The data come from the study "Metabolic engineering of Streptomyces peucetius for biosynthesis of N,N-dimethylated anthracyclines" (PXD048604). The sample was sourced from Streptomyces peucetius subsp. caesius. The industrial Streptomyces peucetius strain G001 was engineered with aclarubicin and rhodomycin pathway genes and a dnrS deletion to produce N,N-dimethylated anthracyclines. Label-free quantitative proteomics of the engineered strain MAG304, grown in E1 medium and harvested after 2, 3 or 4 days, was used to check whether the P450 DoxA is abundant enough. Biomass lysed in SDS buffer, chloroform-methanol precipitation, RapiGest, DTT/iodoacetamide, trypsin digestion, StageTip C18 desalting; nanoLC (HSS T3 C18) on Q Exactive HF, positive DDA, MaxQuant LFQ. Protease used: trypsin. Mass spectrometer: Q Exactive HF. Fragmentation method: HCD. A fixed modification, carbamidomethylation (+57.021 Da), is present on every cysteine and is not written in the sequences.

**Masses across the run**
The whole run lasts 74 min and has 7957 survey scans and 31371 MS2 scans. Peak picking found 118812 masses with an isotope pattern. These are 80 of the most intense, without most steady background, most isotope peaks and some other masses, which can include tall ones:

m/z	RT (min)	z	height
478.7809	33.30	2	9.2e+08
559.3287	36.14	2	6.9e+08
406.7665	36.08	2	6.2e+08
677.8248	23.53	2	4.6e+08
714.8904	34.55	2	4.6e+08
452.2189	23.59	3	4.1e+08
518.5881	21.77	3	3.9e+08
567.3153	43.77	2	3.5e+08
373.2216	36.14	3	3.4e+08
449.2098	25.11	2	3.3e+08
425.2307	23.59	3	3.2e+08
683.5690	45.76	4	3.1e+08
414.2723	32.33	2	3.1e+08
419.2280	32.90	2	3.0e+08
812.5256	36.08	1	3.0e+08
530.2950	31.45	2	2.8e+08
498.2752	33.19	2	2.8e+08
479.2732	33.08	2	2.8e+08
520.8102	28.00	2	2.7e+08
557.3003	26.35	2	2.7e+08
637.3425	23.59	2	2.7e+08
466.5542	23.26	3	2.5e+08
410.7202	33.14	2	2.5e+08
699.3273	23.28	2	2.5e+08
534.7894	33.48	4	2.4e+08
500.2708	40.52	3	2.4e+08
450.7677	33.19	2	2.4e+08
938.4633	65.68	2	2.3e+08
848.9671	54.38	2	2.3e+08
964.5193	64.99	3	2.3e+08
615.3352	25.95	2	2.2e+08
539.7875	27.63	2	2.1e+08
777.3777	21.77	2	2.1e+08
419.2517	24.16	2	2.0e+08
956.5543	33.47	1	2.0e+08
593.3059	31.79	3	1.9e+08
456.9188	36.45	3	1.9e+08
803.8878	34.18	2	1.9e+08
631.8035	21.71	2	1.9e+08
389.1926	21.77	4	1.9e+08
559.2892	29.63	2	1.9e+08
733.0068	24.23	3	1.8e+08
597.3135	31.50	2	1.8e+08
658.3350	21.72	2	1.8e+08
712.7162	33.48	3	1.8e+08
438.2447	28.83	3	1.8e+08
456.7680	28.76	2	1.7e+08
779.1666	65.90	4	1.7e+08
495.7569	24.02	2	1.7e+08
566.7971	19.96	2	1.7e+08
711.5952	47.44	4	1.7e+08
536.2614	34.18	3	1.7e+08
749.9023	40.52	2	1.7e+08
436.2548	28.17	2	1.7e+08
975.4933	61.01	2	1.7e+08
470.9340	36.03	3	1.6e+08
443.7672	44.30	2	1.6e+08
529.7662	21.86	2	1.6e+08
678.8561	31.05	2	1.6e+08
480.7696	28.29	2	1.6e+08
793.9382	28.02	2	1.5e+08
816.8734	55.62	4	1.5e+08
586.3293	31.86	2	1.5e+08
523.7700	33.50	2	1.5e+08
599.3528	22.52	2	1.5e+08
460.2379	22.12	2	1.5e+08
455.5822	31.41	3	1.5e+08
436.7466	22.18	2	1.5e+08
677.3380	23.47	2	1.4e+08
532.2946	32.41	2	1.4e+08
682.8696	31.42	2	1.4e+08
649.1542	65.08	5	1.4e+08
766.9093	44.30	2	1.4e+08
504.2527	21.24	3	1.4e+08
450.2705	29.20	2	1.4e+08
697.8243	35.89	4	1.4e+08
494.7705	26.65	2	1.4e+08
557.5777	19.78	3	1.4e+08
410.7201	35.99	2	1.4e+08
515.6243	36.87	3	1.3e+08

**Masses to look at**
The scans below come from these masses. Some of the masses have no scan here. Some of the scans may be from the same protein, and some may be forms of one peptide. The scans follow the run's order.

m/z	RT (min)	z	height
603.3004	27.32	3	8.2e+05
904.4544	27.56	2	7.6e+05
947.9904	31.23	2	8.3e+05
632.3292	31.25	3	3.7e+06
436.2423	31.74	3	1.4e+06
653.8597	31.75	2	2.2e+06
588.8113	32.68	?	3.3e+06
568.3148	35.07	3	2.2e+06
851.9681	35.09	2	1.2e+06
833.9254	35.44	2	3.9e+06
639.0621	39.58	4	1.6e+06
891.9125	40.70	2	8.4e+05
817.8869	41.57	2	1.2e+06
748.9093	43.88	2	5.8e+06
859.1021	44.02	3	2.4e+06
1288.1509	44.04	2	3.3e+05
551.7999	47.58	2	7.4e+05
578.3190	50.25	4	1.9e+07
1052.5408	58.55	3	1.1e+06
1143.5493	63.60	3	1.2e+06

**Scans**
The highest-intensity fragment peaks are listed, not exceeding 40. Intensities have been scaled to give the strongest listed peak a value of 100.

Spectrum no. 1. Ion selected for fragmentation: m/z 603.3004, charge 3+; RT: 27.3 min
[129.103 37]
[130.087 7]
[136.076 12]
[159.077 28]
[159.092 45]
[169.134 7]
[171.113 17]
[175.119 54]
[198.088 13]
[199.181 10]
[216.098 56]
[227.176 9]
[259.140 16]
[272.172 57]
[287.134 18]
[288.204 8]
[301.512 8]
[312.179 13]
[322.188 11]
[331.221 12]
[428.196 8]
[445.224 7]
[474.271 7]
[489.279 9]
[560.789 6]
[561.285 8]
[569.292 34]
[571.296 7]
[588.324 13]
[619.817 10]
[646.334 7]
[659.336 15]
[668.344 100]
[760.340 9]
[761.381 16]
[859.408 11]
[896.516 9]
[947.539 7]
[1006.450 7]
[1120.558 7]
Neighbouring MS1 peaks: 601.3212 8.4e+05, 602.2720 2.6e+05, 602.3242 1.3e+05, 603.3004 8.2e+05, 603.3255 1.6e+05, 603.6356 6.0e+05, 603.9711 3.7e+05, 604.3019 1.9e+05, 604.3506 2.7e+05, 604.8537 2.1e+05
Best candidate: TGGAWPTPVTHDQRER (firm)
From: SCO5717 family growth-regulating ATPase (OGH68_27025, A0ABY6ICM0)
Annotation: 159.077 b2; 159.092 Imm-W; 175.119 y1; 198.088 b3-H2O; 216.098 b3; 259.140 a4; 287.134 b4; 569.292 y9 2+; 571.296 y4-NH3; 588.324 y4; 619.817 y10 2+; 659.336 y11-H2O 2+; 668.344 y11 2+; 761.381 y12 2+; 1120.558 y9-NH3

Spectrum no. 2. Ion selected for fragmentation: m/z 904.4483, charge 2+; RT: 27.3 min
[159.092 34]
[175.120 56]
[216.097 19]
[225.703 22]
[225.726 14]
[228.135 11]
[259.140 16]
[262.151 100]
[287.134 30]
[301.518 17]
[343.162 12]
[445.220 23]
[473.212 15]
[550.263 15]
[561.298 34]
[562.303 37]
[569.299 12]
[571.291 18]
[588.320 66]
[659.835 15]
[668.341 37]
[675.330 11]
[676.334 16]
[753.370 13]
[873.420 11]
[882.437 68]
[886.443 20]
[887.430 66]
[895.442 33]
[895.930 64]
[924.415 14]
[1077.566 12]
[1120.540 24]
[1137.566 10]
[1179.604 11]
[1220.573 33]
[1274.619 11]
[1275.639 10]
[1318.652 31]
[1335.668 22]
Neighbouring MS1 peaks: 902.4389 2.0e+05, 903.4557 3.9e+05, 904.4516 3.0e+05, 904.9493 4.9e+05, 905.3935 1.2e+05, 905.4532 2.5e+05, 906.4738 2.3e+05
The same neutral mass as scan 1, at another charge and at about the same time. Recurring here: that scan's b3, b4, y1, y4, y9 2+ and y11 2+.
Best candidate: TGGAWPTPVTHDQRER (good)
From: SCO5717 family growth-regulating ATPase (OGH68_27025, A0ABY6ICM0)
Annotation: 159.092 Imm-W; 175.120 y1; 216.097 b3; 259.140 a4; 287.134 b4; 445.220 a5; 473.212 b5; 550.263 PVTHD internal; 569.299 y9 2+; 571.291 y4-NH3; 588.320 y4; 659.835 y11-NH3 2+; 668.341 y11 2+; 895.442 precursor-H2O 2+; 895.930 precursor-NH3 2+; 924.415 y7-NH3; 1120.540 y9-NH3; 1137.566 y9; 1220.573 b12; 1318.652 y11-NH3; 1335.668 y11

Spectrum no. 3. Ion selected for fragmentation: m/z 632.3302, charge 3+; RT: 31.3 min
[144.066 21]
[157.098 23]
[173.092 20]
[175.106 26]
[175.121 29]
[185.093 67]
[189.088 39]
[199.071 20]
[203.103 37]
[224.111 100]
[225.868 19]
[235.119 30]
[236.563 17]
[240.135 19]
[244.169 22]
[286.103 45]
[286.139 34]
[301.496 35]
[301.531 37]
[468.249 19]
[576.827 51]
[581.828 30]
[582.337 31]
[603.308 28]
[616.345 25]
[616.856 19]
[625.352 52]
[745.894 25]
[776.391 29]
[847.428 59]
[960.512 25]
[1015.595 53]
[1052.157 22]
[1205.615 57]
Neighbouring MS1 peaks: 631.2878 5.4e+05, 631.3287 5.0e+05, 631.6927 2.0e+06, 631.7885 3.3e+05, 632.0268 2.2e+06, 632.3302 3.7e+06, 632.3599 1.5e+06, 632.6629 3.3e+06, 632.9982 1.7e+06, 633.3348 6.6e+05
Best candidate: TTTTTALGSTLATERQDK (good)
From: SCO5717 family growth-regulating ATPase (OGH68_27025, A0ABY6ICM0)
Annotation: 175.106 a2; 185.093 b2-H2O; 203.103 b2; 286.139 b3-H2O; 603.308 y11 2+; 745.894 y14 2+; 776.391 y6; 847.428 y7; 960.512 y8; 1205.615 y11

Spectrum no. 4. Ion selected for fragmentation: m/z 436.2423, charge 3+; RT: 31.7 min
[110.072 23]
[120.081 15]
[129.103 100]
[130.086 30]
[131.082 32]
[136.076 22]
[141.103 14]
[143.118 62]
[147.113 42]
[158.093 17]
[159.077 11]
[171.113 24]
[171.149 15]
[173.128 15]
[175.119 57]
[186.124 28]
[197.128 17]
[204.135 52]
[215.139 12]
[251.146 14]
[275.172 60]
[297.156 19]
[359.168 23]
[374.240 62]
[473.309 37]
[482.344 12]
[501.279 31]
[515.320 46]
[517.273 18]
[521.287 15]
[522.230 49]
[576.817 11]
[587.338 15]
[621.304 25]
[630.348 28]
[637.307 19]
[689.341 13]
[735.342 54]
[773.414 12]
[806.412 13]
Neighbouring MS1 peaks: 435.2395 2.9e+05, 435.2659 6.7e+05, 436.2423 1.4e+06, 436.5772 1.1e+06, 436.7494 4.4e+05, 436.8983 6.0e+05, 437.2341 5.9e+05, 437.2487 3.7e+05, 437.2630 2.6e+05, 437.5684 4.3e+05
Best candidate: SRDYVNVVVAGK (firm)
Annotation: 129.103 y1-H2O; 130.086 y1-NH3; 136.076 Imm-Y; 147.113 y1; 186.124 y2-H2O; 204.135 y2; 275.172 y3; 359.168 b3; 374.240 y4; 473.309 y5; 522.230 b4; 621.304 b5; 735.342 b6

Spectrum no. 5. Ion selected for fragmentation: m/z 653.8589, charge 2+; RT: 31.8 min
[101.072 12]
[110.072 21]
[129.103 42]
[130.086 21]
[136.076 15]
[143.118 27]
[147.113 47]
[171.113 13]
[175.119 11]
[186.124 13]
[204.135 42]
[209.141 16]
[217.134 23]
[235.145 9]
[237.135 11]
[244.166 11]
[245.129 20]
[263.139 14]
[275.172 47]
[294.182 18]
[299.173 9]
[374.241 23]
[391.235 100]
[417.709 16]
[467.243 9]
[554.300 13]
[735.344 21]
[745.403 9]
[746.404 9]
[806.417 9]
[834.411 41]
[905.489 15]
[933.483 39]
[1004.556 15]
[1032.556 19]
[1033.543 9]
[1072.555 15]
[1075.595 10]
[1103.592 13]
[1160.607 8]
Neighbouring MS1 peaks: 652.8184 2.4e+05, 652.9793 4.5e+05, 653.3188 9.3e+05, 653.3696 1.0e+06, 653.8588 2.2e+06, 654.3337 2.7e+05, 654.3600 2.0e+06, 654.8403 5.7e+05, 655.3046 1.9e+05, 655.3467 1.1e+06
The same neutral mass as scan 4, at another charge and at about the same time. The peaks in common include that scan's b6, y1, y2, y3 and y4.
Best candidate: SRDYVNVVVAGK (firm)
Annotation: 129.103 y1-H2O; 130.086 y1-NH3; 136.076 Imm-Y; 143.118 VA-CO internal; 147.113 y1; 171.113 VA internal; 186.124 y2-H2O; 204.135 y2; 235.145 YV-CO internal; 263.139 YV internal; 275.172 y3; 374.241 y4; 417.709 b7 2+; 467.243 b8 2+; 735.344 b6; 806.417 a7; 834.411 b7; 905.489 a8; 933.483 b8; 1004.556 a9; 1032.556 b9; 1075.595 a10; 1103.592 b10; 1160.607 b11

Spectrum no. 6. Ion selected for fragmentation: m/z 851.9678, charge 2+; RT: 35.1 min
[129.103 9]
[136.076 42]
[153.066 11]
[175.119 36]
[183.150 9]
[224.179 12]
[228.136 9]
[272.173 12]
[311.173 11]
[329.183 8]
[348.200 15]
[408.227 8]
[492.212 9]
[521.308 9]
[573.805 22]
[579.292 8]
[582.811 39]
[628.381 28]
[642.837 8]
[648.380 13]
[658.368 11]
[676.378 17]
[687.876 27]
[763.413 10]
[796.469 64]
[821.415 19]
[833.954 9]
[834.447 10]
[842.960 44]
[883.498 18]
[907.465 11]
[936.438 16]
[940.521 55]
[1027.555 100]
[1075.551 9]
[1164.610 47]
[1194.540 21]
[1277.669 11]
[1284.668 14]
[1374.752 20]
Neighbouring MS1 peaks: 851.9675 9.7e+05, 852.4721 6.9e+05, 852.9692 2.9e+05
Best candidate: LGGTPLHSGSPAPGSVLR (firm)
Annotation: 175.119 y1; 228.136 b3; 311.173 b4-H2O; 329.183 b4; 408.227 b5-H2O; 521.308 b6-H2O; 573.805 y12-H2O 2+; 579.292 PLHSGS internal; 582.811 y12 2+; 628.381 y6; 648.380 a7; 658.368 b7-H2O; 676.378 b7; 687.876 y14 2+; 763.413 b8; 796.469 y8; 842.960 precursor-H2O 2+; 883.498 y9; 907.465 b10; 940.521 y10; 1027.555 y11; 1075.551 b12; 1164.610 y12; 1374.752 y14

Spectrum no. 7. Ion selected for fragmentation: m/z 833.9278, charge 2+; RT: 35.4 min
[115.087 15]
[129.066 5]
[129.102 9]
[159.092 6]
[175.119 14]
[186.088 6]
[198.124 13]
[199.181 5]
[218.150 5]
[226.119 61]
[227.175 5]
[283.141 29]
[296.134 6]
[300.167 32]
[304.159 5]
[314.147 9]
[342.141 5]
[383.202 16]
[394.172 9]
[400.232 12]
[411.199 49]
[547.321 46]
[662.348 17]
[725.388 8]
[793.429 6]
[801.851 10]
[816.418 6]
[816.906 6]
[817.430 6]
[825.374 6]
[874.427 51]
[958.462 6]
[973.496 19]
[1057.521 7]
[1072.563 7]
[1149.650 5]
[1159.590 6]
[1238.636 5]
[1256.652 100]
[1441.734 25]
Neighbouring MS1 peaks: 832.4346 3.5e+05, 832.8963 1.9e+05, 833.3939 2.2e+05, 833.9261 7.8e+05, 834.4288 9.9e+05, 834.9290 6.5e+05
Best candidate: PQGQPSVVPDDGLTTR (firm)
Annotation: 175.119 y1; 186.088 QG internal; 198.124 a2; 226.119 b2; 283.141 b3; 314.147 QGQ internal; 383.202 a4; 394.172 b4-NH3; 411.199 b4; 547.321 y5; 662.348 y6; 793.429 b8; 874.427 y8; 973.496 y9; 1072.563 y10; 1159.590 y11; 1238.636 y12-H2O; 1256.652 y12; 1441.734 y14

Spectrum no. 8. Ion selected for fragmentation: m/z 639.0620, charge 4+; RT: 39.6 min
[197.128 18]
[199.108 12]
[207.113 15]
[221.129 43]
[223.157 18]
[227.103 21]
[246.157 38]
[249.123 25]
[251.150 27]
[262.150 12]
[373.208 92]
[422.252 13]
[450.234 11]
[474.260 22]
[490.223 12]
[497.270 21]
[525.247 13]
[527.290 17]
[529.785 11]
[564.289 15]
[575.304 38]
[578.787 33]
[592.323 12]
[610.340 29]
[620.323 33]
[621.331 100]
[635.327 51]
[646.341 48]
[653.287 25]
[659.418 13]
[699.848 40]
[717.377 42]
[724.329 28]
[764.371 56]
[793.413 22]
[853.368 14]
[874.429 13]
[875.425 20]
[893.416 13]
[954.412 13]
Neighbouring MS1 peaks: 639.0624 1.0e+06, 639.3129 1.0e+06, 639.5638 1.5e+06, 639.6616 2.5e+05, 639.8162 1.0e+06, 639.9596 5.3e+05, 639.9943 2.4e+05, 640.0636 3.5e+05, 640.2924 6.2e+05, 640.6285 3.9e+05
Best candidate: unassigned

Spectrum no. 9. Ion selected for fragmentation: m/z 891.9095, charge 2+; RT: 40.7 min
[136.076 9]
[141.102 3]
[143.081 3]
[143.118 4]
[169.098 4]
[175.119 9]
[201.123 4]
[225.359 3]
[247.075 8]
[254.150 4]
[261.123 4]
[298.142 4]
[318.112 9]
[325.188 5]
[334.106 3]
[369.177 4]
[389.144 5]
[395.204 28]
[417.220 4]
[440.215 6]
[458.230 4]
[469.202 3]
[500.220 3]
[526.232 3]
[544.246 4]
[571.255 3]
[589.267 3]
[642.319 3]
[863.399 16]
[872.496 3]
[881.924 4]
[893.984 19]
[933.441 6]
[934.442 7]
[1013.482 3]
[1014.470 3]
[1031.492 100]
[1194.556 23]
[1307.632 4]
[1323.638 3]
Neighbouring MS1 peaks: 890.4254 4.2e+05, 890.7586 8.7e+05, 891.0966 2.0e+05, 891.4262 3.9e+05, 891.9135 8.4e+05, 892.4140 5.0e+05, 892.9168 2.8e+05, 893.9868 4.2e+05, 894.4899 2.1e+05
Best candidate: AAMDSLYPAPAGQDGYR (firm)
Annotation: 136.076 Imm-Y; 141.102 PA-CO internal; 143.081 b2; 169.098 PA internal; 175.119 y1; 201.123 SL internal; 247.075 MD internal; 261.123 YP internal; 318.112 AMD internal; 334.106 MDS internal; 389.144 b4; 395.204 y3; 469.202 PAGQD internal; 571.255 b6-H2O; 589.267 b6; 863.399 y8; 934.442 y9; 1013.482 y10-H2O; 1014.470 y10-NH3; 1031.492 y10; 1194.556 y11; 1307.632 y12

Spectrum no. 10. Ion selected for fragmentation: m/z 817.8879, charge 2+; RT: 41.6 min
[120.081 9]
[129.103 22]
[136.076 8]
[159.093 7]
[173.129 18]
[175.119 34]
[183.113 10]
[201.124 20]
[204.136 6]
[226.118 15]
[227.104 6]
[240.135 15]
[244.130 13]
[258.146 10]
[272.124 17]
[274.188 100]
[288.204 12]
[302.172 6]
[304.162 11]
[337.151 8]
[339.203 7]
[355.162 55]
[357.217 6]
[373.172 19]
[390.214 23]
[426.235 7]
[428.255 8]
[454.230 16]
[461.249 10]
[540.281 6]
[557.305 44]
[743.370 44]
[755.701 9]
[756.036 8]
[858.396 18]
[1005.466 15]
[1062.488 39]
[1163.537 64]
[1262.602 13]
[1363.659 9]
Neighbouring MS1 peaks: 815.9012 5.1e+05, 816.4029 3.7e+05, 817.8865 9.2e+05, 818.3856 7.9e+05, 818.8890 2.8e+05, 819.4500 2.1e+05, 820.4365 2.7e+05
Best candidate: DGVTVTGFDGEPADVR (firm)
Annotation: 120.081 Imm-F; 173.129 VT-CO internal; 175.119 y1; 183.113 VT-H2O internal; 201.124 VT internal; 227.104 EP internal; 240.135 GVT-H2O internal; 244.130 a3; 258.146 GVT internal; 272.124 b3; 274.188 y2; 302.172 TVT internal; 355.162 b4-H2O; 357.217 GVTV internal; 373.172 b4; 454.230 b5-H2O; 540.281 y5-NH3; 557.305 y5; 743.370 y7; 858.396 y8; 1005.466 y9; 1062.488 y10; 1163.537 y11; 1262.602 y12; 1363.659 y13

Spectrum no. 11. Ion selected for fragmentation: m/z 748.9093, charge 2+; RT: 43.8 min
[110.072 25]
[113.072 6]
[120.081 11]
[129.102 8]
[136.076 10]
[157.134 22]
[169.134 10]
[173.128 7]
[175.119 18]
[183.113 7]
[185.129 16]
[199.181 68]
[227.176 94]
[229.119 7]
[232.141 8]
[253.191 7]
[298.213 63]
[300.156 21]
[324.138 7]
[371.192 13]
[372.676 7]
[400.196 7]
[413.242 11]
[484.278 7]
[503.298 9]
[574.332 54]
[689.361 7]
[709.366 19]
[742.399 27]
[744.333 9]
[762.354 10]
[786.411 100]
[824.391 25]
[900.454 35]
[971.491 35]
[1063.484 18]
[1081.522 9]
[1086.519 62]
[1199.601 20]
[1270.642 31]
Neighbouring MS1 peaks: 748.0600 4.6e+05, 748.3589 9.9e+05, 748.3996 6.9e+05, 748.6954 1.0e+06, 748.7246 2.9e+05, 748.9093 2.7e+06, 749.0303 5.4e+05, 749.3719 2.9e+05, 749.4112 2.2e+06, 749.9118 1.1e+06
Best candidate: ILAIDANPDAGTLGR (firm)
From: SCO5717 family growth-regulating ATPase (OGH68_27025, A0ABY6ICM0)
Annotation: 157.134 LA-CO internal; 175.119 y1; 185.129 LA internal; 199.181 a2; 227.176 b2; 229.119 ID internal; 232.141 y2; 298.213 b3; 300.156 AID internal; 371.192 AIDA internal; 413.242 LAID internal; 503.298 y5; 574.332 y6; 689.361 y7; 786.411 y8; 900.454 y9; 971.491 y10; 1086.519 y11; 1199.601 y12; 1270.642 y13

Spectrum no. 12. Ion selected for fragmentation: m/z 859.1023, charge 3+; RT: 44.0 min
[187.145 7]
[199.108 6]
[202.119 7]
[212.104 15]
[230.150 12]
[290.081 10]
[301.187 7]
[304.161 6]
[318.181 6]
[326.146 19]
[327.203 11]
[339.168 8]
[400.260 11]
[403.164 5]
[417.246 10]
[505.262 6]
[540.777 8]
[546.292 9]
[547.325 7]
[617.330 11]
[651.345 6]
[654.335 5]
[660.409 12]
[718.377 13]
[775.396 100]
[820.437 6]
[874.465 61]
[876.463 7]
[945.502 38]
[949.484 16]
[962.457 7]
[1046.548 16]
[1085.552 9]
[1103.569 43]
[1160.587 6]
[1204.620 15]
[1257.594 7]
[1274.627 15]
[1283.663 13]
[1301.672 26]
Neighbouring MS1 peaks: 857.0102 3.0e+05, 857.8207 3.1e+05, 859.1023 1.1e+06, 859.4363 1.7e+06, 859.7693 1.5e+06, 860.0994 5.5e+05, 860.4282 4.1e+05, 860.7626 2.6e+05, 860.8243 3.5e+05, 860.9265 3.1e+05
Best candidate: TKAVFLCEPNNPTGTAVGTAELER (firm)
Annotation: 199.108 PT internal; 212.104 PN internal; 230.150 b2; 290.081 CE internal; 301.187 b3; 304.161 y2; 318.181 AVF internal; 326.146 PNN internal; 400.260 b4; 403.164 LCE internal; 417.246 y3; 546.292 y4; 547.325 b5; 617.330 y5; 651.345 y13 2+; 660.409 b6; 718.377 y6; 775.396 y7; 820.437 b7; 874.465 y8; 945.502 y9; 949.484 b8; 1046.548 b9; 1085.552 y11-H2O; 1103.569 y11; 1160.587 b10; 1204.620 y12; 1257.594 b11-NH3; 1274.627 b11; 1283.663 y13-H2O; 1301.672 y13

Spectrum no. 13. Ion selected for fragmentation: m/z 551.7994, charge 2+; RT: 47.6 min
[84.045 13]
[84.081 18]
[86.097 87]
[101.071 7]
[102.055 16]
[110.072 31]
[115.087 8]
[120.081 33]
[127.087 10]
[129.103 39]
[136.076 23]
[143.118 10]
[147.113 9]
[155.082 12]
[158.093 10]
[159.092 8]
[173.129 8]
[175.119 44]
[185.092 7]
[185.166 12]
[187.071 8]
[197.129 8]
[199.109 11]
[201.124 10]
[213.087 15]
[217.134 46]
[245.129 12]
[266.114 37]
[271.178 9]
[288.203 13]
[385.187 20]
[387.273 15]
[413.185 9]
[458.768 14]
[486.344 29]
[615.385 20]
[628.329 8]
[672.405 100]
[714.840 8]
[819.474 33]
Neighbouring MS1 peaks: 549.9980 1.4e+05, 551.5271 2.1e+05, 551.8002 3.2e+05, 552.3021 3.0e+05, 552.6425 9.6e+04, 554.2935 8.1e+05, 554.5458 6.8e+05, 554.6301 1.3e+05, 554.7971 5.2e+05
Best candidate: EGPFGEVVLR (firm)
From: Spermidine synthase (OGH68_24695, A0ABY6IBG3)
Annotation: 84.045 Imm-E-H2O; 86.097 Imm-L/I; 102.055 a1; 120.081 Imm-F; 127.087 GP-CO internal; 155.082 GP internal; 158.093 y1-NH3; 175.119 y1; 187.071 b2; 217.134 PF-CO internal; 245.129 PF internal; 266.114 b3-H2O; 271.178 y2-NH3; 288.203 y2; 387.273 y3; 413.185 b4-H2O; 458.768 y8 2+; 486.344 y4; 615.385 y5; 672.405 y6; 819.474 y7

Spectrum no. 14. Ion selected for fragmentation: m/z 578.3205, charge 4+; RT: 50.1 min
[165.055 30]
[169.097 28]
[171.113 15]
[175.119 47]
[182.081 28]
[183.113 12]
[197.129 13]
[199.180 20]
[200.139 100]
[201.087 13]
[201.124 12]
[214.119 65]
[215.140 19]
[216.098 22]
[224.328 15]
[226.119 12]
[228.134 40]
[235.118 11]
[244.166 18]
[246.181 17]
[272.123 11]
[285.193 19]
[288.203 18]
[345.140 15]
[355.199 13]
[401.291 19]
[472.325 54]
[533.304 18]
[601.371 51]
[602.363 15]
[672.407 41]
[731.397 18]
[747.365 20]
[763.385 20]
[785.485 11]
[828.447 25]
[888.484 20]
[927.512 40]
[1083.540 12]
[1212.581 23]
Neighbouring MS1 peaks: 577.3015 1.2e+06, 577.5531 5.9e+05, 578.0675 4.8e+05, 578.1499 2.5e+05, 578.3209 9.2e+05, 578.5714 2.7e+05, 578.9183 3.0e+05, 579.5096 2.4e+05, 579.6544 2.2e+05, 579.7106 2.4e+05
Best candidate: AAAVPDRVKVDGDTELAEAILR via the M+1 peak (good)
Annotation: 175.119 y1; 214.119 b3; 272.123 VDG internal; 288.203 y2; 401.291 y3; 472.325 y4; 601.371 y5; 672.407 y6; 785.485 y7

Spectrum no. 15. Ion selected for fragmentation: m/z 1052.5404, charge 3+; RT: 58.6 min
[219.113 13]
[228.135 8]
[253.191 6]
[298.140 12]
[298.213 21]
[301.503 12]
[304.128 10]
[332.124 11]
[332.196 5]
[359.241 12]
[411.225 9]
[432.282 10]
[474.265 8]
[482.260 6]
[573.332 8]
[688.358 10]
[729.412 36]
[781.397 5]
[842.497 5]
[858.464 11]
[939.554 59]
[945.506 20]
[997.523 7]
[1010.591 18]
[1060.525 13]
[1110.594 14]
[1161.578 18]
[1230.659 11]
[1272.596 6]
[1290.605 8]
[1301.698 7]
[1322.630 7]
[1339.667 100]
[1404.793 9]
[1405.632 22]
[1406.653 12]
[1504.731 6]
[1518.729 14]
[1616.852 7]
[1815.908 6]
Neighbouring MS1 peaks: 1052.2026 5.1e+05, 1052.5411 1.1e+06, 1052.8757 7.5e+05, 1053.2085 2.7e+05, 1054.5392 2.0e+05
Best candidate: AFLNYTASEEGQKVLSDAGYAPLPAEIATK via the M+1 peak (good)
Annotation: 219.113 b2; 298.140 PAE internal; 332.196 b3; 411.225 LPAE internal; 432.282 y4; 482.260 PAEIA internal; 729.412 y7; 781.397 b7; 842.497 y8; 858.464 y17 2+; 939.554 y9; 1010.591 y10; 1230.659 y12; 1301.698 y13; 1504.731 b29 2+; 1616.852 y16

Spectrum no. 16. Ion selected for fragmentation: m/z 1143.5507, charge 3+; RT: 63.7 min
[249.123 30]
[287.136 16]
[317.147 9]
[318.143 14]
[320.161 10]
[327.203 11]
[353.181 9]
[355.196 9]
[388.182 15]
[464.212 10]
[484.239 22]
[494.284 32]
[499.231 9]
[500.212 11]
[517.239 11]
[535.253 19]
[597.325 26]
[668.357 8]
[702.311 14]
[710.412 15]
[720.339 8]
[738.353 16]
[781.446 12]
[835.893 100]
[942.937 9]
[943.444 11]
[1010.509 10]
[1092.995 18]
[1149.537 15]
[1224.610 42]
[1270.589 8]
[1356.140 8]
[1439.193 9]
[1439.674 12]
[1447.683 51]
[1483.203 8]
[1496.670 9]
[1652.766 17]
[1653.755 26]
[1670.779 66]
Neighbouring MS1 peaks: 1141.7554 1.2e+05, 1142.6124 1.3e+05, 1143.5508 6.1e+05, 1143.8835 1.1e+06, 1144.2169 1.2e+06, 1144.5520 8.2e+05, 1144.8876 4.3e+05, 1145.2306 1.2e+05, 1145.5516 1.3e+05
Best candidate: FTSQAPSGLEIIANDVDPAVSTTFNDEDYRR (good)
From: SCO5717 family growth-regulating ATPase (OGH68_27025, A0ABY6ICM0)
Annotation: 249.123 b2; 287.136 SQA internal; 317.147 TSQ internal; 318.143 b3-H2O; 355.196 PSGL internal; 388.182 TSQA internal; 464.212 b4; 484.239 PSGLE internal; 494.284 y3; 517.239 b5-H2O; 535.253 b5; 597.325 PSGLEI internal; 702.311 y11 2+; 720.339 y5-H2O; 738.353 y5; 835.893 y14 2+; 942.937 y16 2+; 943.444 y16 2+ 13C; 1092.995 y19 2+; 1149.537 y20 2+; 1270.589 y22 2+; 1439.193 y26-NH3 2+; 1447.683 y26 2+; 1483.203 y27 2+; 1652.766 y14-H2O; 1653.755 y14-NH3; 1670.779 y14

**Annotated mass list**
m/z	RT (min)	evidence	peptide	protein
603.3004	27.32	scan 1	TGGAWPTPVTHDQRER	SCO5717 family growth-regulating ATPase (A0ABY6ICM0)
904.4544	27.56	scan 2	TGGAWPTPVTHDQRER	SCO5717 family growth-regulating ATPase (A0ABY6ICM0)
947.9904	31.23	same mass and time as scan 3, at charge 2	TTTTTALGSTLATERQDK	SCO5717 family growth-regulating ATPase (A0ABY6ICM0)
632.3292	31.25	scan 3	TTTTTALGSTLATERQDK	SCO5717 family growth-regulating ATPase (A0ABY6ICM0)
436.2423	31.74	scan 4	SRDYVNVVVAGK	-
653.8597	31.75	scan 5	SRDYVNVVVAGK	-
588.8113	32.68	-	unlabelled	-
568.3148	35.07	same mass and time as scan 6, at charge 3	LGGTPLHSGSPAPGSVLR	-
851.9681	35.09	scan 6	LGGTPLHSGSPAPGSVLR	-
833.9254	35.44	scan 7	PQGQPSVVPDDGLTTR	-
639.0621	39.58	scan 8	unlabelled	-
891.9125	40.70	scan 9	AAMDSLYPAPAGQDGYR	-
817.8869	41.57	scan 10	DGVTVTGFDGEPADVR	-
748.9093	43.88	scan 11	ILAIDANPDAGTLGR	SCO5717 family growth-regulating ATPase (A0ABY6ICM0)
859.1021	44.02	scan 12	TKAVFLCEPNNPTGTAVGTAELER	-
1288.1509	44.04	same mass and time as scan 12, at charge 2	TKAVFLCEPNNPTGTAVGTAELER	-
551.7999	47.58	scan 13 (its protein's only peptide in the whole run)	EGPFGEVVLR	Spermidine synthase (A0ABY6IBG3) (rests on one peptide)
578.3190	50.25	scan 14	AAAVPDRVKVDGDTELAEAILR via the M+1 peak	-
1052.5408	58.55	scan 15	AFLNYTASEEGQKVLSDAGYAPLPAEIATK via the M+1 peak	-
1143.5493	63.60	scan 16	FTSQAPSGLEIIANDVDPAVSTTFNDEDYRR	SCO5717 family growth-regulating ATPase (A0ABY6ICM0)

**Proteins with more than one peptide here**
- Scans 1, 2, 3, 11 and 16: 4 peptides of SCO5717 family growth-regulating ATPase (OGH68_27025, A0ABY6ICM0). These scans cover residues 563-578, 658-690 and 719-749 of its 1035 residues.